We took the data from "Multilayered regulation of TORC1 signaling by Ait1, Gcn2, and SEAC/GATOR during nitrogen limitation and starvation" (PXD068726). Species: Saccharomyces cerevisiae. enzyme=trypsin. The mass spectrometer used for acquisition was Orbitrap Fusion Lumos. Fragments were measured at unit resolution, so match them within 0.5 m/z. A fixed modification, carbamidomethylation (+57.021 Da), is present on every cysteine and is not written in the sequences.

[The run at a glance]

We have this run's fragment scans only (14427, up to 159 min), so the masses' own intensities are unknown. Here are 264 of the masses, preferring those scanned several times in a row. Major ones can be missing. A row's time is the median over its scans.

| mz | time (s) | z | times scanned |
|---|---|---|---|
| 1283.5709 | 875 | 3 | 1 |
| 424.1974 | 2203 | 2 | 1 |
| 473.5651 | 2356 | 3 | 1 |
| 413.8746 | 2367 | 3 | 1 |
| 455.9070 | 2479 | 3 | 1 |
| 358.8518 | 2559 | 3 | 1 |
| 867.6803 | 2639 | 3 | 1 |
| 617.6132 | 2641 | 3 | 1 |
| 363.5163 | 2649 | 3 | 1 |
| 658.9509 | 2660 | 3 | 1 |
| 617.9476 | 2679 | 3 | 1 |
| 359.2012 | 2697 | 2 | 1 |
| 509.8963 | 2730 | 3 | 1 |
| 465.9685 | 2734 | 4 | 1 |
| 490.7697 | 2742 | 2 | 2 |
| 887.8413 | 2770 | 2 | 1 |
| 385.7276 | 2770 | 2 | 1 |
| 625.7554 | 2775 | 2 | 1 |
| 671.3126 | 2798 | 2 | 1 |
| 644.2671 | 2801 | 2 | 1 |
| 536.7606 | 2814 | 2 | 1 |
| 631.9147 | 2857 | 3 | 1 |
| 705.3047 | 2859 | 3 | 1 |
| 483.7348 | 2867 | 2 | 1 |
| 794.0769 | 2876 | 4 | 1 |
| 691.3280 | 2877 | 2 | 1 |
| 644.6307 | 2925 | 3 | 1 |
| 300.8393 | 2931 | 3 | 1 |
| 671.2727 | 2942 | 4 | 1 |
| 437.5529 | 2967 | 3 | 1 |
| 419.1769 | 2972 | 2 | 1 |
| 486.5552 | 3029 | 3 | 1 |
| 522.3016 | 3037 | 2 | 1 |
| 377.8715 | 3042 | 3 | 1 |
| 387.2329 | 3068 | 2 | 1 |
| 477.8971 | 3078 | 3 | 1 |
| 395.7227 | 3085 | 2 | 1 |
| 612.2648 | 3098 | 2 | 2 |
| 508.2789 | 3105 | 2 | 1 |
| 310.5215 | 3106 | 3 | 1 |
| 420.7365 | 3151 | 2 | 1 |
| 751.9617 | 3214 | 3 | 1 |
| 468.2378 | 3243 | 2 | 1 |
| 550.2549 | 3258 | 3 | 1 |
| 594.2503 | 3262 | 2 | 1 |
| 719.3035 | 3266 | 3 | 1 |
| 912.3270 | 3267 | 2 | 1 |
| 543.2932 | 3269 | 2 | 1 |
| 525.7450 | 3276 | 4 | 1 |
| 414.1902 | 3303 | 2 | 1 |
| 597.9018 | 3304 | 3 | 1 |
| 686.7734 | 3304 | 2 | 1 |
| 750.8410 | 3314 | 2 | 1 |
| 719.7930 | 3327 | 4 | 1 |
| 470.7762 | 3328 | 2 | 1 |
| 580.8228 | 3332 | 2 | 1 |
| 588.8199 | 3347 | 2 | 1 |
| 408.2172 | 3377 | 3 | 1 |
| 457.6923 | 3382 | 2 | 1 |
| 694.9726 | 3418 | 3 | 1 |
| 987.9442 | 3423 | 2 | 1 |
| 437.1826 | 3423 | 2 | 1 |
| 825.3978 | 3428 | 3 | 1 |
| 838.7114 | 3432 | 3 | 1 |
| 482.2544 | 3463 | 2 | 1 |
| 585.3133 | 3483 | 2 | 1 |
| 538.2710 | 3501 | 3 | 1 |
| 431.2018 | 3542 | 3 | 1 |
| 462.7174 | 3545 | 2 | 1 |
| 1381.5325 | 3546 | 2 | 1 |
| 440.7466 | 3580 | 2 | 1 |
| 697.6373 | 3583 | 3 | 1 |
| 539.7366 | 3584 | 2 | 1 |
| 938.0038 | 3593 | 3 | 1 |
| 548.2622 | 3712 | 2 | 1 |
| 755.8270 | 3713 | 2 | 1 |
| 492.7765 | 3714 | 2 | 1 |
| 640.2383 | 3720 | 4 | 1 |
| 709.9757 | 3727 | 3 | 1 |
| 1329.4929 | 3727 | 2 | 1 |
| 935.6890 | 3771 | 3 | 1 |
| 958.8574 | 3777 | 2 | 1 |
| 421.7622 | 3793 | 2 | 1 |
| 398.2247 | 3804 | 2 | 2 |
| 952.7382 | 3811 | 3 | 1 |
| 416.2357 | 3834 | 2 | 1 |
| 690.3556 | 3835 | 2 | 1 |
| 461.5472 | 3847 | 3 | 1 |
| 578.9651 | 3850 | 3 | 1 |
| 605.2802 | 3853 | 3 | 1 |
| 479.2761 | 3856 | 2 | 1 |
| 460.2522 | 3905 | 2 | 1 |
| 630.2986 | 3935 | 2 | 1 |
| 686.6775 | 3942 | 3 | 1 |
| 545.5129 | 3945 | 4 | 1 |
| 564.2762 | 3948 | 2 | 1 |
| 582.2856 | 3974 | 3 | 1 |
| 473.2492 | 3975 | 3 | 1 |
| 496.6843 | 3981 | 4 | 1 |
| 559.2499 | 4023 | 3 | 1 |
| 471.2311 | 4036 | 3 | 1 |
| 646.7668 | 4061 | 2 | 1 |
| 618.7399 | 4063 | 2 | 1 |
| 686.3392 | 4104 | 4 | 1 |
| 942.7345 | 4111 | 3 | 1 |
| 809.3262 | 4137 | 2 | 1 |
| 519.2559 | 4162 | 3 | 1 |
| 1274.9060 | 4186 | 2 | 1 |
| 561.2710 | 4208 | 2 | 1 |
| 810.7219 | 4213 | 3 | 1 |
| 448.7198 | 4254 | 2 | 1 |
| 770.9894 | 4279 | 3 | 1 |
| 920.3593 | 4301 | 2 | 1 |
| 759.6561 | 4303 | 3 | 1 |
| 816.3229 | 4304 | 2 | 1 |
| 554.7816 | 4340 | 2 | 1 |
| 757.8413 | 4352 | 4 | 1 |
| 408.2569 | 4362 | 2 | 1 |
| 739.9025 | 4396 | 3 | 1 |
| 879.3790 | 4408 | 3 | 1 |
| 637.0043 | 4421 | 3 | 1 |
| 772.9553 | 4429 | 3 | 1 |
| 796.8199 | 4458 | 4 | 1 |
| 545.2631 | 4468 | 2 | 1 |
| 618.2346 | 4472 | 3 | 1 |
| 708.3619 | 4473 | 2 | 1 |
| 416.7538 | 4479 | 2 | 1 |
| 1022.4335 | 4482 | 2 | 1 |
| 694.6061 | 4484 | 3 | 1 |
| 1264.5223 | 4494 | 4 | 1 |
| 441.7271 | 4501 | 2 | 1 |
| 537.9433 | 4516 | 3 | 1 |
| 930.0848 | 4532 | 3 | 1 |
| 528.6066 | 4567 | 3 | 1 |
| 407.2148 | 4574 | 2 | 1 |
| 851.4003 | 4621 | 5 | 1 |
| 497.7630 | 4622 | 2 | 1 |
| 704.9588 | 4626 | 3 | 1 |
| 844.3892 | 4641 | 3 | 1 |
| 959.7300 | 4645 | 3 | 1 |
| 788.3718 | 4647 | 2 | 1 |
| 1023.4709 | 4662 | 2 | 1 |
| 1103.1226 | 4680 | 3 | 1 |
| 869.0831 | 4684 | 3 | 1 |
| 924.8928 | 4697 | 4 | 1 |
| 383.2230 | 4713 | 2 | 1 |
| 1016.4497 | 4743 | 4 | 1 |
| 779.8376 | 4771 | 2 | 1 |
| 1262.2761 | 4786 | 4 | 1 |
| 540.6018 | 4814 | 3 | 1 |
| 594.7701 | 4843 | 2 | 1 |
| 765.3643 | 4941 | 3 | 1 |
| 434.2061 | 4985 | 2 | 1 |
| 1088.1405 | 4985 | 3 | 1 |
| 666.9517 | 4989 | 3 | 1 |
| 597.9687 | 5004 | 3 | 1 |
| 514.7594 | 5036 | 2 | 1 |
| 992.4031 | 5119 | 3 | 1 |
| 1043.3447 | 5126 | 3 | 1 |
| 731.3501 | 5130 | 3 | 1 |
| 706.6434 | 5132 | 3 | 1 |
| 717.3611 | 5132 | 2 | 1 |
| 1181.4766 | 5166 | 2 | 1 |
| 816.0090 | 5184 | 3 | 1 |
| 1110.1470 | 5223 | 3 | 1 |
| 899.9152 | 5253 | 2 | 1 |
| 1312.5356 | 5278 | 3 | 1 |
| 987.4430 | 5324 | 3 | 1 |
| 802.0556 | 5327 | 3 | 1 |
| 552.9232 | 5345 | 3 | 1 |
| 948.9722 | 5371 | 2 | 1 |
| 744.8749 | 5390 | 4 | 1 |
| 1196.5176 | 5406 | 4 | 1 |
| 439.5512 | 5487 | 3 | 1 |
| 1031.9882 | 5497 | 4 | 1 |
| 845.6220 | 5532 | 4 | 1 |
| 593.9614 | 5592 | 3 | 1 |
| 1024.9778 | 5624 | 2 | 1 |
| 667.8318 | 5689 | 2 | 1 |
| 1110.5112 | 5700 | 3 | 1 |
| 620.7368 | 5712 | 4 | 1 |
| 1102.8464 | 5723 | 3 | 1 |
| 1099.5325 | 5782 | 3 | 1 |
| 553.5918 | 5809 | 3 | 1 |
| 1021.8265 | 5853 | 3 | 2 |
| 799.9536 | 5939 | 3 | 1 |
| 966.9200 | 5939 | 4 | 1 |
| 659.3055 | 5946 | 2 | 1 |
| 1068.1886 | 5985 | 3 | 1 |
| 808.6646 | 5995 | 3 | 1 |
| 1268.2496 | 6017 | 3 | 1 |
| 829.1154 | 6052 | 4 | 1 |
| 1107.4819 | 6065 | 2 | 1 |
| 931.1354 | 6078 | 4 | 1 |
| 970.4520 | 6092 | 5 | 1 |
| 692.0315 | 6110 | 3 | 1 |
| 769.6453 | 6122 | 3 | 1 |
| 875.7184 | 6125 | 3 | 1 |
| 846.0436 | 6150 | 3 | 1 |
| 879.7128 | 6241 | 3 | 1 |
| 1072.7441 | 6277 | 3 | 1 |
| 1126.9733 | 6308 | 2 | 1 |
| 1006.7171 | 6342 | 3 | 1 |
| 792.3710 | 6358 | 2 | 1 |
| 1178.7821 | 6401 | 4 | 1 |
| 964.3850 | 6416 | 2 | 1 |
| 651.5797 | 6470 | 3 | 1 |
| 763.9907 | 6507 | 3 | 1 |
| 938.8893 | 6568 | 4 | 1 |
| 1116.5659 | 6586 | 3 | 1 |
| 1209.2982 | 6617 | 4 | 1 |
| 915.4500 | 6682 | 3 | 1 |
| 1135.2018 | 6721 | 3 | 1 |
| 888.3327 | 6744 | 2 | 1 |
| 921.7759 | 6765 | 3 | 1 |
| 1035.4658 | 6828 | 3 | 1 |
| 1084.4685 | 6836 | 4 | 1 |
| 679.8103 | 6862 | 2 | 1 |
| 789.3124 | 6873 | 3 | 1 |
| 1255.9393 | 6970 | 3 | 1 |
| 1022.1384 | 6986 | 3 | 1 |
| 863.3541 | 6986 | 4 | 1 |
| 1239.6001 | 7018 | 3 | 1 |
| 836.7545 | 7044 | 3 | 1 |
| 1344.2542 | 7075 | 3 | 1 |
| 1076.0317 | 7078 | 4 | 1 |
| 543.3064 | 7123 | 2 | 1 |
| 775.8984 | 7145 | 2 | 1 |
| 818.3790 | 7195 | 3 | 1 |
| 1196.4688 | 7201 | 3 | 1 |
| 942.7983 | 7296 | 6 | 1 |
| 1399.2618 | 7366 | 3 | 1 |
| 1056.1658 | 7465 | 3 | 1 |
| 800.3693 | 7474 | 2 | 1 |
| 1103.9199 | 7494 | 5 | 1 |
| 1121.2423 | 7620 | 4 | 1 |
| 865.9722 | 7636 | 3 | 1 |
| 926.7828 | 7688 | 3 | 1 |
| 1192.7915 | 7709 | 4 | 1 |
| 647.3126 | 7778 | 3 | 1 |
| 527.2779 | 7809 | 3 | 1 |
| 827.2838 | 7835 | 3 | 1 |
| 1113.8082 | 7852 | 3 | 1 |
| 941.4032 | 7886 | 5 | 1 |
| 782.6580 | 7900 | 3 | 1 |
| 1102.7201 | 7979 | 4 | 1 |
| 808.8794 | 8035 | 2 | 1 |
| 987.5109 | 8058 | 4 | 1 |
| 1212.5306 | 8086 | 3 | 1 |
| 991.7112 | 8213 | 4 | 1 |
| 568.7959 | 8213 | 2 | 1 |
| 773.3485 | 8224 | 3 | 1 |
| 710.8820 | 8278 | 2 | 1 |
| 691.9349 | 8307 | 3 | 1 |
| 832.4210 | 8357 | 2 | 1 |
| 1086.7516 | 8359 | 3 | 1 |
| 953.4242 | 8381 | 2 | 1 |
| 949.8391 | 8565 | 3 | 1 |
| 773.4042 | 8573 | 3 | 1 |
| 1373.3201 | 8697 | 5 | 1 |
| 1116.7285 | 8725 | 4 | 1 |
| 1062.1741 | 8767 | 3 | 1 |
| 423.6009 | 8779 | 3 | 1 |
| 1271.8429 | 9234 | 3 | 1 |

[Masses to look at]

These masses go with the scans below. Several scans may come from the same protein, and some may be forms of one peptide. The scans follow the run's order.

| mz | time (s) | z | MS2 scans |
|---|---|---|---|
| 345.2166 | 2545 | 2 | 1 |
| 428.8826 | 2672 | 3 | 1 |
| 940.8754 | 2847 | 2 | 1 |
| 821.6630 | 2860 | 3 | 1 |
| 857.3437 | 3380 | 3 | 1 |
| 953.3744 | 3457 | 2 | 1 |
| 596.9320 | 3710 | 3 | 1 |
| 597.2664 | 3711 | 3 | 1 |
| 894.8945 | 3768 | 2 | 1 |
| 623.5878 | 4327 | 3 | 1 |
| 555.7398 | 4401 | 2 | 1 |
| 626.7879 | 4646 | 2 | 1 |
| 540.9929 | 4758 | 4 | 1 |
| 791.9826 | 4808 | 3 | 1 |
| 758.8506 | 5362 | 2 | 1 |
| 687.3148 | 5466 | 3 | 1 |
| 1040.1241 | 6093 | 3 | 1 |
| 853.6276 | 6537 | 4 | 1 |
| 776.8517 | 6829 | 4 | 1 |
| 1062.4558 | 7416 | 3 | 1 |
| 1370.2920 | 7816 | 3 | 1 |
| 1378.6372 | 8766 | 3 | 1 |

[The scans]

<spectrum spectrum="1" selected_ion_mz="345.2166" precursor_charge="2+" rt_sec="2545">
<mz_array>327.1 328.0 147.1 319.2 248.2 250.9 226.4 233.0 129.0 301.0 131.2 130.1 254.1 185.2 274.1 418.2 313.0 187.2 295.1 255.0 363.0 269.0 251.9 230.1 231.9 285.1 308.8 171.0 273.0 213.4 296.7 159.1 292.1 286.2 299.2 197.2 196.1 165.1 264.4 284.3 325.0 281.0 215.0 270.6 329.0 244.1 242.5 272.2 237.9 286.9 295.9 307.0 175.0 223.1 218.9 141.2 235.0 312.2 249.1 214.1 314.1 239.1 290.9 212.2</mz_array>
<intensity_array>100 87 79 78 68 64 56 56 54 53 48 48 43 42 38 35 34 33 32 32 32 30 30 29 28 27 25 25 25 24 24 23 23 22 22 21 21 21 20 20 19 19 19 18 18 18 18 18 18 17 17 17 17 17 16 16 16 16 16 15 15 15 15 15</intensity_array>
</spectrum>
Fragment ions: 147.1 (y1), 319.2 (y3), 248.2 (y2), 131.2 (a2), 418.2 (y4), 159.1 (b2), 244.1 (a3), 272.2 (b3)
Top hit: GTIVATK (prob. 99%)

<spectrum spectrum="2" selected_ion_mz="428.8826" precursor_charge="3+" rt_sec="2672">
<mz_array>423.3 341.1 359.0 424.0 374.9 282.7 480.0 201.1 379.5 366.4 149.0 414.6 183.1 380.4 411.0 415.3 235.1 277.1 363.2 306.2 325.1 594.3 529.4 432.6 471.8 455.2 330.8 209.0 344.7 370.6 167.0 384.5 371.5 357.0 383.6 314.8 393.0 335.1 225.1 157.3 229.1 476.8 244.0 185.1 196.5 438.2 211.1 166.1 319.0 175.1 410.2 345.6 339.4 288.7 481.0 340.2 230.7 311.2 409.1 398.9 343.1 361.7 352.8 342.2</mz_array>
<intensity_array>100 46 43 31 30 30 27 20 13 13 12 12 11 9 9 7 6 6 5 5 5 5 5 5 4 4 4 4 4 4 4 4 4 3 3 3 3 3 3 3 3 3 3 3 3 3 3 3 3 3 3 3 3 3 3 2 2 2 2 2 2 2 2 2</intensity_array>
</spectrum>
Fragment ions: 341.1 (y3-98), 424.0 (b7^2 or y6^2), 374.9 (y6-98^2), 480.0 (y8-98^2), 201.1 (a2), 414.6 (y6-18^2 or b7-18^2), 455.2 (y4-98), 229.1 (b2), 175.1 (y1)
Top hit: EVIPHRNPS(ph)R (prob. 99%)

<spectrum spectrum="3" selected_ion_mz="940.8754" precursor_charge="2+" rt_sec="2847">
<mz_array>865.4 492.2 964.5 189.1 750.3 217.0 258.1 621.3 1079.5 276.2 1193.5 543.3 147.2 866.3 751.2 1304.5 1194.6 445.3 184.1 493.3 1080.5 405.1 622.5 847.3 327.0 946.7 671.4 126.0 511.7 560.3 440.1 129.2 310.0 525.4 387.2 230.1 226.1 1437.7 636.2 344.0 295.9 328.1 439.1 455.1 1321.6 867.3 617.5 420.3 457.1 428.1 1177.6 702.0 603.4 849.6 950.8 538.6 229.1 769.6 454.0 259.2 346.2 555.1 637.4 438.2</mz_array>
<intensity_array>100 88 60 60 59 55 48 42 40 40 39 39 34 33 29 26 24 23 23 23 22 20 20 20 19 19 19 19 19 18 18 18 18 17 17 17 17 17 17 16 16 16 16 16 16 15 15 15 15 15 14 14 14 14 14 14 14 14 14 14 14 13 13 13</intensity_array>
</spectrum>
Fragment ions: 865.4 (y7), 492.2 (y4), 964.5 (y8), 189.1 (a2), 750.3 (y6), 217.0 (b2), 258.1 (y2-18), 621.3 (y5), 1079.5 (y9), 276.2 (y2), 1193.5 (y10), 543.3 (b5-17), 147.2 (y1), 866.3 (y7 isotope), 751.2 (y6 isotope), 1304.5 (y11-17), 1194.6 (y10 isotope), 445.3 (b4), 493.3 (y4 isotope), 1080.5 (y9 isotope), 405.1 (y3), 671.4 (b6-17), 560.3 (b5), 129.2 (y1-18), 387.2 (y3-18), 1321.6 (y11), 428.1 (b4-17)
Top hit: SENNDQNDVDEESEEK (prob. 99%)

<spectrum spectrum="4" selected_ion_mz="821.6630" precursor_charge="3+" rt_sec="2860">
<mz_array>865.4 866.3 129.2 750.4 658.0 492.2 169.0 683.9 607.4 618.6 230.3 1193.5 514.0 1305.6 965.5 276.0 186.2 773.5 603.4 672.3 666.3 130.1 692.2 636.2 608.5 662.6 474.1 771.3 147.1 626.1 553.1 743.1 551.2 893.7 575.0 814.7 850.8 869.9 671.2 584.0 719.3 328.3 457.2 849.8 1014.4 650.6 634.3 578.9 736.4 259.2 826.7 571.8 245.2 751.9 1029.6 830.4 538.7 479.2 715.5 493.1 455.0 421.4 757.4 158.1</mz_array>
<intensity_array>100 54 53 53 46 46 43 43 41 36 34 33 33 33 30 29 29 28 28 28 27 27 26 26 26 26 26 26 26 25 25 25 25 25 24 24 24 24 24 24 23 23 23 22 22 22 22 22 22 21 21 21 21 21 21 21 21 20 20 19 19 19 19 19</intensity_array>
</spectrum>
Fragment ions: 865.4 (y7), 866.3 (y7 isotope), 492.2 (y4), 169.0 (b2-17), 1193.5 (y10), 514.0 (b9^2), 276.0 (y2), 186.2 (b2), 603.4 (y5-18), 692.2 (b12^2), 147.1 (y1), 457.2 (b8^2), 259.2 (y2-17), 245.2 (a3), 1029.6 (b18^2), 493.1 (y4 isotope), 158.1 (a2)
Top hit: ANSTKS(ph)ENNDQNDVDEESEEK at M+1 (prob. 35%); alternatively ANS(ph)TKSENNDQNDVDEESEEK at M+1 (prob. 35%); alternatively ANST(ph)KSENNDQNDVDEESEEK at M+1 (prob. 30%)
The peaks do not settle the modification site.

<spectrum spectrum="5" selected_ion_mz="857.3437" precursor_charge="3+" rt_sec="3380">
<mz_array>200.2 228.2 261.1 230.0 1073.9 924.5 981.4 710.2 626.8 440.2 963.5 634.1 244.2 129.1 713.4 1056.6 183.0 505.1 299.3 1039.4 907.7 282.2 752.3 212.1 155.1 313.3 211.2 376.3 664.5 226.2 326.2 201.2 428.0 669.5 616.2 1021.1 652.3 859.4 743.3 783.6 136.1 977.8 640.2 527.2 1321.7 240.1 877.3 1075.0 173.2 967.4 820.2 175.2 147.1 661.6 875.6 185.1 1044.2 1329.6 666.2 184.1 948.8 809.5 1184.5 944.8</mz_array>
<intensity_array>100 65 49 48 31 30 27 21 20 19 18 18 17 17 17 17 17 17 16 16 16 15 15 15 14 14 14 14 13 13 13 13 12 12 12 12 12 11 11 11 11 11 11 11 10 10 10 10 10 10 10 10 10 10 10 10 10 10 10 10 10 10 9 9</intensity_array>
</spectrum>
Fragment ions: 200.2 (a2), 228.2 (b2), 261.1 (y2), 129.1 (y1-18), 505.1 (y4), 299.3 (b3), 907.7 (y15^2), 282.2 (b3-17), 211.2 (b2-17), 376.3 (y3), 616.2 (y5-18), 743.3 (b14-98^2), 820.2 (y7), 147.1 (y1)
Top hit: NLATQTQNSSKQDS(ph)S(ph)ADEEDNK (prob. 20%); alternatively NLATQTQNSS(ph)KQDS(ph)SADEEDNK (prob. 10%); alternatively NLATQTQNS(ph)SKQDS(ph)SADEEDNK (prob. 10%); alternatively NLATQTQNSS(ph)KQDSS(ph)ADEEDNK (prob. 10%)
The peaks do not settle the modification site.

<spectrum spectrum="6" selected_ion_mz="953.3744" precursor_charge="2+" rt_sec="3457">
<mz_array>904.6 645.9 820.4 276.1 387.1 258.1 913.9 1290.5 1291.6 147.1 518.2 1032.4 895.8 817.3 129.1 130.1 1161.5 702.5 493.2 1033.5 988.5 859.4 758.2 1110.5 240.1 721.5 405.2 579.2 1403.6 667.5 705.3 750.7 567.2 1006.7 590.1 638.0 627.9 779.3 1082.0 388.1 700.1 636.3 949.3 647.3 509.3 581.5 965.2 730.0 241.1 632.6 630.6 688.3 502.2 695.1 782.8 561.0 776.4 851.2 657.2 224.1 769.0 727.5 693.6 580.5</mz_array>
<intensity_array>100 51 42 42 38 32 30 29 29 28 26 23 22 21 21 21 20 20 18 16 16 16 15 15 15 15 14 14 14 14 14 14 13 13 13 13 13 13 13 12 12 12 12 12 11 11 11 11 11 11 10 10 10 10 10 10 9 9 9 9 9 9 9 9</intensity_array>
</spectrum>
Fragment ions: 904.6 (prec-98^2), 645.9 (b12-98^2), 820.4 (b8), 276.1 (y2), 387.1 (y3-18), 258.1 (y2-18), 1290.5 (b12-98), 1291.6 (b12-98 isotope), 147.1 (y1 or a2), 518.2 (y4), 1032.4 (b10-98), 129.1 (y1-18), 1161.5 (b11-98), 702.5 (b13-98^2), 1033.5 (b10-98 isotope), 988.5 (y8-98), 859.4 (y7-98), 405.2 (y3), 1403.6 (b13-98), 667.5 (y11-98^2), 705.3 (b7), 590.1 (b6), 388.1 (y3-18 isotope), 949.3 (b9), 647.3 (y5), 581.5 (b11-98^2), 688.3 (b7-17), 776.4 (y6)
Top hit: SSGSRDDDET(ph)EELEEK (prob. 99%)

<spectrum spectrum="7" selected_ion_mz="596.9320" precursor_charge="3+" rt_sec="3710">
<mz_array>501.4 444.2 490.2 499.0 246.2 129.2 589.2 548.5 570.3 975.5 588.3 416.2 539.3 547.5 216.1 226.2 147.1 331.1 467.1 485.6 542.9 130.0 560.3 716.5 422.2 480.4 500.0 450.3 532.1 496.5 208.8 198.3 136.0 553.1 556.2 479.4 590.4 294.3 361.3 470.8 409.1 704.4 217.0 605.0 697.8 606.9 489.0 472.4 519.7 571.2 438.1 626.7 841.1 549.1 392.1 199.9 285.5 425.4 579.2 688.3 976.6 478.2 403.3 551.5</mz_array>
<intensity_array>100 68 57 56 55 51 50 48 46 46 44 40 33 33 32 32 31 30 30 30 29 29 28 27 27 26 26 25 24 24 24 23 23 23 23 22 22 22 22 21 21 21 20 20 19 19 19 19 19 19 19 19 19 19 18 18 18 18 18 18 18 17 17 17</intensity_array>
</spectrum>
Fragment ions: 501.4 (b5), 444.2 (b4), 490.2 (y4), 246.2 (y2), 129.2 (a1 or y1-18), 589.2 (y5), 570.3 (b6-18), 588.3 (b6), 416.2 (b8^2), 216.1 (a2), 226.2 (b2-18), 147.1 (y1), 331.1 (b3), 560.3 (a6), 716.5 (b7), 590.4 (y5 isotope), 361.3 (y3), 704.4 (y6), 571.2 (b6-18 isotope)
Top hit: RSSIGSQDS(ph)SDVEDVK (prob. 75%); alternatively RSSIGSQDSS(ph)DVEDVK (prob. 25%)
The peaks do not settle the modification site.

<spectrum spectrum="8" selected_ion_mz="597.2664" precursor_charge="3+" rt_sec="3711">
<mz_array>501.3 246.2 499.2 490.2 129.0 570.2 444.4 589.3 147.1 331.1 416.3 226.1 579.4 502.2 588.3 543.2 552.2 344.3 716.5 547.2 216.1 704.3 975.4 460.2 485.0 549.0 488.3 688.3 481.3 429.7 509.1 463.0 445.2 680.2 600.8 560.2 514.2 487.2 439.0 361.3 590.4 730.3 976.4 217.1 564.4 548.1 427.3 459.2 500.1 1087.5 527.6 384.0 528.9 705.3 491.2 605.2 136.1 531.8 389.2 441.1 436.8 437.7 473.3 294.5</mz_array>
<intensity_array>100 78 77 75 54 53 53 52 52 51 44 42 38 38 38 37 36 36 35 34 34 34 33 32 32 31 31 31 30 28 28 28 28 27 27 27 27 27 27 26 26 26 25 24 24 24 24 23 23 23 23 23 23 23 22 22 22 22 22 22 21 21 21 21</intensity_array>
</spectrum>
Fragment ions: 501.3 (b5), 246.2 (y2), 490.2 (y4), 129.0 (y1-18 or a1), 444.4 (b4), 589.3 (y5), 147.1 (y1), 331.1 (b3), 416.3 (b8^2), 226.1 (b2-18), 502.2 (b5 isotope), 588.3 (b6), 543.2 (b10^2), 716.5 (b7), 216.1 (a2), 704.3 (y6), 488.3 (y9-98^2), 600.8 (b11^2), 361.3 (y3), 590.4 (y5 isotope), 730.3 (y13^2), 564.4 (prec-98^3), 427.3 (b4-17), 491.2 (y4 isotope), 473.3 (a5 or y4-17)
Top hit: RSSIGSQDS(ph)SDVEDVK at M+1 (prob. 70%); alternatively RSSIGSQDSS(ph)DVEDVK at M+1 (prob. 25%)
The peaks do not settle the modification site.

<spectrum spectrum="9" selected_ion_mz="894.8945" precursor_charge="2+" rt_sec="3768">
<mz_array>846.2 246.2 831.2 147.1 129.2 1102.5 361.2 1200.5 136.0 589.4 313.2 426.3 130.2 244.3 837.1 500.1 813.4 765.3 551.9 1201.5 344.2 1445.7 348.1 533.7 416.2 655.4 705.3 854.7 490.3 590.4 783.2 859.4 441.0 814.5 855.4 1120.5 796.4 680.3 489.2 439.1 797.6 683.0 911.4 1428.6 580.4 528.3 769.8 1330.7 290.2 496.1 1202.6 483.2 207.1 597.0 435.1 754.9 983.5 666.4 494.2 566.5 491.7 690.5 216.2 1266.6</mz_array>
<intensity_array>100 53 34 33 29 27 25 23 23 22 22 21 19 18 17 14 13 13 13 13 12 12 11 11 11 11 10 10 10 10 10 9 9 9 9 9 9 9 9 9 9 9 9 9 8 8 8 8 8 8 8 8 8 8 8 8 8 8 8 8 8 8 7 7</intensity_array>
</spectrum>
Fragment ions: 846.2 (prec-98^2), 246.2 (y2), 147.1 (y1), 129.2 (a1), 1102.5 (b11-98), 361.2 (y3), 1200.5 (b11), 589.4 (y5), 313.2 (b3-98), 426.3 (b4-98), 813.4 (b8-98), 551.9 (b11-98^2), 344.2 (y3-17), 1445.7 (b14-98), 490.3 (y4), 590.4 (y5 isotope), 796.4 (b7), 911.4 (b8), 1428.6 (b13), 1330.7 (b13-98), 483.2 (b5-98), 494.2 (b10-98^2), 216.2 (a2)
Top hit: RSS(ph)IGSQDSSDVEDVK (prob. 75%); alternatively RS(ph)SIGSQDSSDVEDVK (prob. 20%)
The peaks do not settle the modification site.

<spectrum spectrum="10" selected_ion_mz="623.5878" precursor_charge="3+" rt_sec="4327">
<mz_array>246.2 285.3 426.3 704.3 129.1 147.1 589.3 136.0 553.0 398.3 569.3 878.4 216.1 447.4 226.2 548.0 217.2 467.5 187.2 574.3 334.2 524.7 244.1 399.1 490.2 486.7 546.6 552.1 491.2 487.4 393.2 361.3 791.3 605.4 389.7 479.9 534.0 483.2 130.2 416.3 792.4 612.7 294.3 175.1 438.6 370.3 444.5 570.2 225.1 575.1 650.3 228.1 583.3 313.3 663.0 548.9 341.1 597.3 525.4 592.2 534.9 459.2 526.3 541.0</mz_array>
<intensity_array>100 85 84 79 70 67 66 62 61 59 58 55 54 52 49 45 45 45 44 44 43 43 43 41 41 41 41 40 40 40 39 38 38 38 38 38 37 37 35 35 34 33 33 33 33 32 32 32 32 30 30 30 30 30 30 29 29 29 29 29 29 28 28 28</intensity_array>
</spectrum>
Fragment ions: 246.2 (y2), 426.3 (b4-98), 704.3 (y6), 129.1 (a1 or y1-18), 147.1 (y1), 589.3 (y5), 878.4 (y8), 216.1 (a2), 447.4 (b8-98^2), 244.1 (b2), 490.2 (y4), 361.3 (y3), 791.3 (y7), 583.3 (b10^2), 313.3 (b3-98), 592.2 (b11-98^2)
Top hit: RSS(ph)IGS(ph)QDSSDVEDVK (prob. 50%); alternatively RS(ph)SIGS(ph)QDSSDVEDVK (prob. 35%)
The peaks do not settle the modification site.

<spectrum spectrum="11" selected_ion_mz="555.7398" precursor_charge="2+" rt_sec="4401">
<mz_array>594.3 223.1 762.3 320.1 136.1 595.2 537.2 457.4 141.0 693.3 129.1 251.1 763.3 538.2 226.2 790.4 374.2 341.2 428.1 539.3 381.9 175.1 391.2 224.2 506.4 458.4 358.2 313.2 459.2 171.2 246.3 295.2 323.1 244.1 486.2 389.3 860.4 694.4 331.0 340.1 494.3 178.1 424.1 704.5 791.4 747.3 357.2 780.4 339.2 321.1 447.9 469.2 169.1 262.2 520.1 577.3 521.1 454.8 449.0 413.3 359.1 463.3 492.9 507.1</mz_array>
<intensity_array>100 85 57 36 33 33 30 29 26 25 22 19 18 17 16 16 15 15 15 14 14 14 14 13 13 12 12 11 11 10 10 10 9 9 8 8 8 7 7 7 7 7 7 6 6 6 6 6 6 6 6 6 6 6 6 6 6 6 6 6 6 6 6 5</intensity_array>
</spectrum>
Fragment ions: 594.3 (y5), 223.1 (a2), 762.3 (y7-98), 320.1 (b3-98), 136.1 (Imm-Y), 595.2 (y5 isotope), 537.2 (y4), 693.3 (y6), 251.1 (b2), 763.3 (y7-98 isotope), 374.2 (y3), 175.1 (y1), 246.3 (y2), 860.4 (y7), 694.4 (y6 isotope), 357.2 (y3-17), 577.3 (y5-17), 463.3 (y8-98^2)
Top hit: SYS(ph)VGYQAR (prob. 95%)

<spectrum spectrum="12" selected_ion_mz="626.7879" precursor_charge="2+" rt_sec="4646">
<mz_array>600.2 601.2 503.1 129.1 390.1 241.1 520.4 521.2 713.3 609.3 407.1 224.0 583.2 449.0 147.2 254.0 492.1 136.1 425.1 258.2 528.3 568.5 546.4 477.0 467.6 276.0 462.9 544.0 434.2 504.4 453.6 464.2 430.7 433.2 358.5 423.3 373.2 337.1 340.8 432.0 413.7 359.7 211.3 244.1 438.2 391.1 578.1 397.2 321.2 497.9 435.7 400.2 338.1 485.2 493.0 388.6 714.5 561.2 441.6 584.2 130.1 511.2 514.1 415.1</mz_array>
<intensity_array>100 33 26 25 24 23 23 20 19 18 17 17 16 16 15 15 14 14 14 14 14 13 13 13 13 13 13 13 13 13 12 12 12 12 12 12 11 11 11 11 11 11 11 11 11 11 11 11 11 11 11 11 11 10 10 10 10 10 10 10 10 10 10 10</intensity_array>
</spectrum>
Fragment ions: 600.2 (y5), 601.2 (y5 isotope), 503.1 (y4), 390.1 (y3), 241.1 (b3-98), 713.3 (y6), 583.2 (y5-17), 276.0 (y2), 485.2 (y4-18), 714.5 (y6 isotope)
Top hit: NGS(ph)NSLPLNEK (prob. 95%)

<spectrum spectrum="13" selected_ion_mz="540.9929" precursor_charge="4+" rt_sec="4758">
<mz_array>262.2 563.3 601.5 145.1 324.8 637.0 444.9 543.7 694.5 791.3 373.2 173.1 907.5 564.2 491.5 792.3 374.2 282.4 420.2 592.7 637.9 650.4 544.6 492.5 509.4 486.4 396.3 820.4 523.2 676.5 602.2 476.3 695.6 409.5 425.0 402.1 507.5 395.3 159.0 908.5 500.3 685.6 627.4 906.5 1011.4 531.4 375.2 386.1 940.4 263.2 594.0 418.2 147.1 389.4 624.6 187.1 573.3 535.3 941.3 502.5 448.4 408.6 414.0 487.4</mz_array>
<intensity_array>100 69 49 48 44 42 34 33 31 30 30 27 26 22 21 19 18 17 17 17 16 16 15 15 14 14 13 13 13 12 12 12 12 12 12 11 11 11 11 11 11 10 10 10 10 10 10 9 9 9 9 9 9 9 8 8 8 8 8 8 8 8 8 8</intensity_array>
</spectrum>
Fragment ions: 262.2 (y2), 563.3 (b5), 601.5 (y11-98^2 or b17-98^3), 145.1 (b2), 637.0 (y12-98^2 or b11^2), 444.9 (y8^2), 543.7 (y10-98^2), 694.5 (y13-98^2), 791.3 (b7), 564.2 (b5 isotope), 792.3 (b7 isotope), 282.4 (b5^2), 592.7 (y10^2), 650.4 (y11^2), 509.4 (y9^2), 396.3 (b7^2), 676.5 (b6), 409.5 (y7^2), 448.4 (b4)
Top hit: SGRFDIDADS(ph)EANLRGDSR (prob. 99%)

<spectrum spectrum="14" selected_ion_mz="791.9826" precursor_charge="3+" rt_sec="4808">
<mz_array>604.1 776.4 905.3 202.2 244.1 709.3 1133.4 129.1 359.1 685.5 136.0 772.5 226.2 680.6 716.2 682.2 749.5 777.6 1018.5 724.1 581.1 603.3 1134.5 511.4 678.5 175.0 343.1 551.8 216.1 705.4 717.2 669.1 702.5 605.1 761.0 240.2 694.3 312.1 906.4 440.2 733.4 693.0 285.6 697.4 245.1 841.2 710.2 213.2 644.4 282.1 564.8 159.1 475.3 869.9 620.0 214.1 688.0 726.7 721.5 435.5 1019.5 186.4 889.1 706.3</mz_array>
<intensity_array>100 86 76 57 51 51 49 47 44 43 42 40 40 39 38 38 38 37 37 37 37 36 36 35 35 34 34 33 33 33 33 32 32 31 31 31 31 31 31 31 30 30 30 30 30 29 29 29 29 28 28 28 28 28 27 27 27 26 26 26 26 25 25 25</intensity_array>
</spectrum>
Fragment ions: 604.1 (y4), 776.4 (y6), 905.3 (y7), 202.2 (b2), 1133.4 (y9), 136.0 (Imm-Y), 682.2 (y17^3), 1018.5 (y8), 1134.5 (y9 isotope), 175.0 (y1), 605.1 (y4 isotope), 312.1 (y2), 906.4 (y7 isotope), 475.3 (y3), 620.0 (y15^3), 726.7 (b13-18^2 or b13-17^2), 1019.5 (y8 isotope)
Top hit: SNEGES(ph)TNVDQDIEGDEYHR (prob. 40%); alternatively SNEGEST(ph)NVDQDIEGDEYHR (prob. 25%); alternatively S(ph)NEGESTNVDQDIEGDEYHR (prob. 25%)
The peaks do not settle the modification site.

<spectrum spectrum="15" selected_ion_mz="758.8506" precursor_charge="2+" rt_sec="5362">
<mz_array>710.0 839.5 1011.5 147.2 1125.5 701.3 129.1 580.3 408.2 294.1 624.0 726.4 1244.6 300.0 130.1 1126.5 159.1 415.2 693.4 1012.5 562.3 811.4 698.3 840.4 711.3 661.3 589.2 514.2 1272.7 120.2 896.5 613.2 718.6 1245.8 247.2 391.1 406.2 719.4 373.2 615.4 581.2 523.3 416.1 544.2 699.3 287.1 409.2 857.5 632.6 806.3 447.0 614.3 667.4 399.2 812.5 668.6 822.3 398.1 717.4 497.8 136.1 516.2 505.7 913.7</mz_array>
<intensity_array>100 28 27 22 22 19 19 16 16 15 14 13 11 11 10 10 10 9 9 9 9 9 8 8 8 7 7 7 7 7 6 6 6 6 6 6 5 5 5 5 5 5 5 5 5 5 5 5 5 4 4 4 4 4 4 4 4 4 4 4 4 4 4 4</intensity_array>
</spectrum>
Fragment ions: 710.0 (prec-98^2), 839.5 (b8-98), 1011.5 (b10-98), 147.2 (y1), 1125.5 (b11-98), 129.1 (y1-18), 580.3 (y5), 408.2 (y3), 294.1 (y2), 624.0 (y11-98^2), 726.4 (b7-98), 1126.5 (b11-98 isotope), 693.4 (y6), 1012.5 (b10-98 isotope), 562.3 (y5-18), 840.4 (b8-98 isotope), 711.3 (b6), 1272.7 (b12-98), 120.2 (Imm-F), 896.5 (b9-98), 613.2 (b6-98), 391.1 (y3-17), 581.2 (y5 isotope), 523.3 (y4), 409.2 (y3 isotope), 806.3 (b7-18), 398.1 (b4-98)
Top hit: GDS(ph)RTNLLGDNFK (prob. 85%); alternatively GDSRT(ph)NLLGDNFK (prob. 15%)
The peaks do not settle the modification site.

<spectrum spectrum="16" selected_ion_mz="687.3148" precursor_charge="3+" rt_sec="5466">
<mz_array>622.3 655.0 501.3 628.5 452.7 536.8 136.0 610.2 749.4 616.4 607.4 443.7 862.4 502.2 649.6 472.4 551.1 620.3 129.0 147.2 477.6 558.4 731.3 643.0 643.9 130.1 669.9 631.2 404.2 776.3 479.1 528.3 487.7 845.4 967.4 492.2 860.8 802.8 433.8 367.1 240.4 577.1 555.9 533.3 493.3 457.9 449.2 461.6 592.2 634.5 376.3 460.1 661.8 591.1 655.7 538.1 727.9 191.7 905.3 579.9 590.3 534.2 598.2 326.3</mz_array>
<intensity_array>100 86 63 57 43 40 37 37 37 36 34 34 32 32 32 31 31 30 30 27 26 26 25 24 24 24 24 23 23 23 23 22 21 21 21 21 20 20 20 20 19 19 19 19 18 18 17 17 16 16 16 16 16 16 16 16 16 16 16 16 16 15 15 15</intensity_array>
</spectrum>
Fragment ions: 655.0 (prec-98^3), 501.3 (b8-98^2), 136.0 (Imm-Y), 749.4 (y7), 607.4 (b10-98^2), 862.4 (y8), 551.1 (b9-98^2), 620.3 (y6), 129.0 (a1 or y1-18), 147.2 (y1), 731.3 (y7-18 or y13-18^2), 404.2 (y4), 533.3 (y5), 457.9 (b7-98^2), 376.3 (b6-98^2), 191.7 (b3-98^2)
Top hit: RRS(ph)TST(ph)YSVIESESGLK (prob. 30%); alternatively RRS(ph)TS(ph)TYSVIESESGLK (prob. 20%); alternatively RRS(ph)T(ph)STYSVIESESGLK (prob. 15%); alternatively RRS(ph)TSTY(ph)SVIESESGLK (prob. 5%)
The peaks do not settle the modification site.

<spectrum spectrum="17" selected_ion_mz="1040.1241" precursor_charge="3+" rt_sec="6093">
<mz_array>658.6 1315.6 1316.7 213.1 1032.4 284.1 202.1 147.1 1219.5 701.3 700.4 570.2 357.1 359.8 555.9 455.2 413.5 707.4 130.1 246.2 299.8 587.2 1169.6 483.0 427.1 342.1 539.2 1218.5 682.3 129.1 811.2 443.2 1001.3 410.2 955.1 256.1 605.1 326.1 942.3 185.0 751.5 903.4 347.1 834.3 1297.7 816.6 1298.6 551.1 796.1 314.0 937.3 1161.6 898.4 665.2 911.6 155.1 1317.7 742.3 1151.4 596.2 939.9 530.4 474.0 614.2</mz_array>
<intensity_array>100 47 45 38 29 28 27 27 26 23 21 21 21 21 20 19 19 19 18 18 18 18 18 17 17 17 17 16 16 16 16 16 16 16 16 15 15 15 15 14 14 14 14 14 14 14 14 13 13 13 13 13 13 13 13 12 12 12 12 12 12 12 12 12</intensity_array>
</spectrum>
Fragment ions: 658.6 (y12-98^2 or y11^2), 1315.6 (y12-98), 1316.7 (y12-98 isotope), 1032.4 (y9-98), 202.1 (b2), 147.1 (y1), 701.3 (b8-17), 700.4 (b15-18^2 or b8-18), 707.4 (y12^2), 130.1 (y1-17), 246.2 (y2), 587.2 (b7-18 or y5-18), 1218.5 (y11-98), 129.1 (y1-18), 443.2 (b5-18), 1001.3 (y8), 903.4 (y8-98), 347.1 (y3), 834.3 (y7), 1161.6 (y10-98 or a13)
Top hit: NSSATGSIGSETPDLEGTPGEES(ph)TQEETVK at M+1 (prob. 55%); alternatively NSSATGSIGSETPDLEGTPGEESTQEET(ph)VK at M+1 (prob. 20%); alternatively NSSATGSIGSETPDLEGTPGEEST(ph)QEETVK at M+1 (prob. 10%)
The peaks do not settle the modification site.

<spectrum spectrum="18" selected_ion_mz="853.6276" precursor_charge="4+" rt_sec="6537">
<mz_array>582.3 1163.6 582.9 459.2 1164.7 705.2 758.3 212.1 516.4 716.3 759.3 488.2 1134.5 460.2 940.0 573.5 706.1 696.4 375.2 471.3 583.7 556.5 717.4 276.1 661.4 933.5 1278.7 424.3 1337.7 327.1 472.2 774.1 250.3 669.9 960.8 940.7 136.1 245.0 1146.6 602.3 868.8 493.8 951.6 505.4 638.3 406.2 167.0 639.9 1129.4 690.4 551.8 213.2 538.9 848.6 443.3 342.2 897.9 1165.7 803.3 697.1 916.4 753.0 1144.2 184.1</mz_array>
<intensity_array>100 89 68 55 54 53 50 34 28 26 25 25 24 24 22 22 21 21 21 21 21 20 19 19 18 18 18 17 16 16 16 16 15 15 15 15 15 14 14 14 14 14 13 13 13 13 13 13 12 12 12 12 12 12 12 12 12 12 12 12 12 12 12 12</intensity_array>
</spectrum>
Fragment ions: 582.3 (y10^2), 1163.6 (y10), 459.2 (y3), 1164.7 (y10 isotope), 705.2 (b6-98), 758.3 (y6), 516.4 (b9-98^2), 759.3 (y6 isotope), 940.0 (y16^2), 706.1 (b6-98 isotope), 696.4 (y12^2), 661.4 (y5), 1278.7 (y11 or b22-98^2), 424.3 (b4-98), 136.1 (Imm-Y), 505.4 (y8^2 or b4-17), 639.9 (y11^2), 1129.4 (b9), 803.3 (b6), 916.4 (b8-98), 753.0 (y13^2)
Top hit: ART(ph)LS(ph)NPNDFQEPNYLLDPGNHPSDHFR (prob. 99%)

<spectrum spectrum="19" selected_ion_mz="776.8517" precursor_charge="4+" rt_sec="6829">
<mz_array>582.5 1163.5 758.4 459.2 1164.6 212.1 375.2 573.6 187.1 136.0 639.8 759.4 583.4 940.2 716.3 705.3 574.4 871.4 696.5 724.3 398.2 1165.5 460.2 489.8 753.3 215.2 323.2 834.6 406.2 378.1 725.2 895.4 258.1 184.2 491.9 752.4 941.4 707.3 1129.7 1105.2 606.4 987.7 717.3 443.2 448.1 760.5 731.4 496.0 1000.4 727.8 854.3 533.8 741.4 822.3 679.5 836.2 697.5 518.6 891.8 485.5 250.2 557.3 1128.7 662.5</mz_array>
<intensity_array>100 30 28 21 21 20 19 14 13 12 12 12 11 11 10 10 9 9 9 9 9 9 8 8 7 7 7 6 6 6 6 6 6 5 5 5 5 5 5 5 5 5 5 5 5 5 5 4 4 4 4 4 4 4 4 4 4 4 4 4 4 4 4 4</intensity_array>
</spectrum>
Against scan 18, the neutral mass is about 307.10 Da lighter. Recurring here: that scan's y3, y6, y10, y10^2, y11^2, y12^2 and y16^2. Shifted by that mass: scan 18's b6 to 496.0 (b4 here), b9 to 822.3 (b7 here).
Fragment ions: 582.5 (y10^2), 1163.5 (y10), 758.4 (y6), 459.2 (y3), 1164.6 (y10 isotope), 187.1 (a2), 136.0 (Imm-Y), 639.8 (y11^2), 759.4 (y6 isotope), 940.2 (y16^2), 871.4 (b8-98), 696.5 (y12^2), 724.3 (b7-98), 398.2 (b4-98), 460.2 (y3 isotope), 215.2 (b2), 834.6 (y14^2), 895.4 (y7), 707.3 (b6), 496.0 (b4), 533.8 (y9^2), 741.4 (y6-17), 822.3 (b7)
Top hit: TLS(ph)NPNDFQEPNYLLDPGNHPSDHFR (prob. 85%); alternatively T(ph)LSNPNDFQEPNYLLDPGNHPSDHFR (prob. 10%)
The peaks do not settle the modification site.

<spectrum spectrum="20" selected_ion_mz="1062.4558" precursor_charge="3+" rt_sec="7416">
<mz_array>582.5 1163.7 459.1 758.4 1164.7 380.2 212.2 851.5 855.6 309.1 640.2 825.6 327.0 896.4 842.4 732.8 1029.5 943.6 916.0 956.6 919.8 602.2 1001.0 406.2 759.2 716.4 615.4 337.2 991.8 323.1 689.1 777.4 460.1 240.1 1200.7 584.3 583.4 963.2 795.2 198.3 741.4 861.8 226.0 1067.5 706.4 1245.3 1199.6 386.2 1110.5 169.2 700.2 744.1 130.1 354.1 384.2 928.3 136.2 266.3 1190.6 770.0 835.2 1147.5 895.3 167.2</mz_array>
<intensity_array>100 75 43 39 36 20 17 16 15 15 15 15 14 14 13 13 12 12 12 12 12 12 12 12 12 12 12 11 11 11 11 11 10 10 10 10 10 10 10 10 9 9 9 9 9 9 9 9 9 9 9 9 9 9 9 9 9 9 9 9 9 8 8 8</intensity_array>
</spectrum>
Fragment ions: 582.5 (y10^2), 1163.7 (y10), 459.1 (y3), 758.4 (y6), 1164.7 (y10 isotope), 1029.5 (prec-98^3), 759.2 (y6 isotope), 689.1 (b6-98), 460.1 (y3 isotope), 741.4 (y6-17), 1199.6 (y20^2), 136.2 (Imm-Y), 895.3 (y7)
Top hit: T(ph)LS(ph)NPNDFQEPNYLLDPGNHPSDHFR at M+1 (prob. 50%); alternatively T(ph)LSNPNDFQEPNY(ph)LLDPGNHPSDHFR at M+1 (prob. 5%)
The peaks do not settle the modification site.

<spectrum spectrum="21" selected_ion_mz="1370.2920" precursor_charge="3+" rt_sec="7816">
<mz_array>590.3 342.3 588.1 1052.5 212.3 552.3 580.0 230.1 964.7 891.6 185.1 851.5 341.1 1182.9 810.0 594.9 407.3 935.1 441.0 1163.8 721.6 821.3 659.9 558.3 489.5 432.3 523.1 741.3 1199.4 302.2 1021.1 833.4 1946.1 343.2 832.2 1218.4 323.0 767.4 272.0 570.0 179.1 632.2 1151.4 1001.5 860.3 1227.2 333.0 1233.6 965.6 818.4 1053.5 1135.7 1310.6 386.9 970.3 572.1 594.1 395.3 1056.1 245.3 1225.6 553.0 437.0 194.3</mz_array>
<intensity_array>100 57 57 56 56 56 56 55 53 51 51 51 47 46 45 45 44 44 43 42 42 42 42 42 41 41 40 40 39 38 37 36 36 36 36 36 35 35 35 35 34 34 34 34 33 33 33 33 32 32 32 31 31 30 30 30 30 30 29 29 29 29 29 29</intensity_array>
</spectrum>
Fragment ions: 590.3 (y5), 1052.5 (y9), 552.3 (b5-18), 891.6 (y16^2), 185.1 (a2), 341.1 (b3), 1163.8 (b21^2), 489.5 (y4), 1199.4 (b22^2), 1053.5 (y9 isotope), 1310.6 (y11), 245.3 (y4^2), 553.0 (b5-17)
Top hit: IVQTQEGNEPS(ph)NTSEAADDLFANDGNEESDFLTTIKK at M+1 (prob. 40%); alternatively IVQTQEGNEPSNTS(ph)EAADDLFANDGNEESDFLTTIKK at M+1 (prob. 25%); alternatively IVQTQEGNEPSNT(ph)SEAADDLFANDGNEESDFLTTIKK at M+1 (prob. 15%); alternatively IVQT(ph)QEGNEPSNTSEAADDLFANDGNEESDFLTTIKK at M+1 (prob. 10%)
The peaks do not settle the modification site.

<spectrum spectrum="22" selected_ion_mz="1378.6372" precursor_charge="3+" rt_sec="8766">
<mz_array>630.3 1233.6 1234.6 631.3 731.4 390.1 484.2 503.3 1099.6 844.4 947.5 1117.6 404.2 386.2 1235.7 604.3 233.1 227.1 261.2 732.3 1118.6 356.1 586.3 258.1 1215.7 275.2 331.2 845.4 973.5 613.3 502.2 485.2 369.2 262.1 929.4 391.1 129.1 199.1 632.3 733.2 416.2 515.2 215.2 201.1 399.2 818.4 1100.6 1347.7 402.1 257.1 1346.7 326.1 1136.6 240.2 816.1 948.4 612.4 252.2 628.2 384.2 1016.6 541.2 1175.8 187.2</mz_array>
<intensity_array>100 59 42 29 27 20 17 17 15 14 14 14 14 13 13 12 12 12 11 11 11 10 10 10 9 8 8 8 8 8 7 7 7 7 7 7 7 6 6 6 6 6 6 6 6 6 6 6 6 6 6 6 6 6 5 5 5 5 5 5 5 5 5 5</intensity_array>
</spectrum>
Fragment ions: none
Top hit: none found

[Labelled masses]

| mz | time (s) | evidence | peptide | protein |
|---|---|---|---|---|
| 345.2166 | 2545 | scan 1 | GTIVATK | PSA1 |
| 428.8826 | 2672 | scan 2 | EVIPHRNPS(ph)R | TOS7 |
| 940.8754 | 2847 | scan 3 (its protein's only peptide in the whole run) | SENNDQNDVDEESEEK | BUG1 (rests on one peptide) |
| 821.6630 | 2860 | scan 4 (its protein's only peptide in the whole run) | ANSTKS(ph)ENNDQNDVDEESEEK at M+1 (site uncertain) | BUG1 (rests on one peptide) |
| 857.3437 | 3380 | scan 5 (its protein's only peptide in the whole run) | NLATQTQNSSKQDS(ph)S(ph)ADEEDNK (only a guess) | SYF2, if the peptide is right (rests on one peptide) |
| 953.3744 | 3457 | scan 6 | SSGSRDDDET(ph)EELEEK | TOS7 |
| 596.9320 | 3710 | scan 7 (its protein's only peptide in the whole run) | RSSIGSQDS(ph)SDVEDVK (site uncertain) | SPG4 (rests on one peptide) |
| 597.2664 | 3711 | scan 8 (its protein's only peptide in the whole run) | RSSIGSQDS(ph)SDVEDVK at M+1 (site uncertain) | SPG4 (rests on one peptide) |
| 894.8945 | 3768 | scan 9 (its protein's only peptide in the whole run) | RSS(ph)IGSQDSSDVEDVK (site uncertain) | SPG4 (rests on one peptide) |
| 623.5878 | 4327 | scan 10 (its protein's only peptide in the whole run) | RSS(ph)IGS(ph)QDSSDVEDVK (site uncertain) | SPG4 (rests on one peptide) |
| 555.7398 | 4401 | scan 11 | SYS(ph)VGYQAR | CKI1 |
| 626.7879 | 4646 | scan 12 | NGS(ph)NSLPLNEK | SPO14 |
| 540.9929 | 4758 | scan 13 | SGRFDIDADS(ph)EANLRGDSR | TOS7 |
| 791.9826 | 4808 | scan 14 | SNEGES(ph)TNVDQDIEGDEYHR (site uncertain) | SPO14 |
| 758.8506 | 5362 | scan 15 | GDS(ph)RTNLLGDNFK (site uncertain) | TOS7 |
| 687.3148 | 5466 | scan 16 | RRS(ph)TST(ph)YSVIESESGLK (only a guess) | TOS7, if the peptide is right |
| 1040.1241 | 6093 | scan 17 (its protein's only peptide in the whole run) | NSSATGSIGSETPDLEGTPGEES(ph)TQEETVK at M+1 (site uncertain) | BUG1 (rests on one peptide) |
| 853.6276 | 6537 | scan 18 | ART(ph)LS(ph)NPNDFQEPNYLLDPGNHPSDHFR | LCB3 |
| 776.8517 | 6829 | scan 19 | TLS(ph)NPNDFQEPNYLLDPGNHPSDHFR (site uncertain) | LCB3 |
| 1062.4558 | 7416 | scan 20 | T(ph)LS(ph)NPNDFQEPNYLLDPGNHPSDHFR at M+1 (only a guess) | LCB3, if the peptide is right |
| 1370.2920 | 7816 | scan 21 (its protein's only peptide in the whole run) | IVQTQEGNEPS(ph)NTSEAADDLFANDGNEESDFLTTIKK at M+1 (site uncertain) | BUG1 (rests on one peptide) |
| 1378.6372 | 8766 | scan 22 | no label | - |

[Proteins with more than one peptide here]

- Scans 2, 6, 13 and 15: 4 peptides of Uncharacterized membrane protein TOS7 (TOS7, Q08157). These scans cover residues 187-202, 215-242 and 366-375 of its 551 residues. Scan 16 may belong here too.
- Scans 3, 4, 17 and 21: 4 peptides of Binder of USO1 and GRH1 protein 1 (BUG1, Q12191). These scans cover residues 40-90 and 157-193 of its 341 residues.
- Scans 12 and 14: 2 peptides of Phospholipase D1 (SPO14, P36126). These scans cover residues 1445-1475 of its 1683 residues.
- Scans 18 and 19: 2 peptides of Dihydrosphingosine 1-phosphate phosphatase LCB3 (LCB3, P47013). These scans cover residues 14-41 of its 409 residues. Scan 20 may belong here too.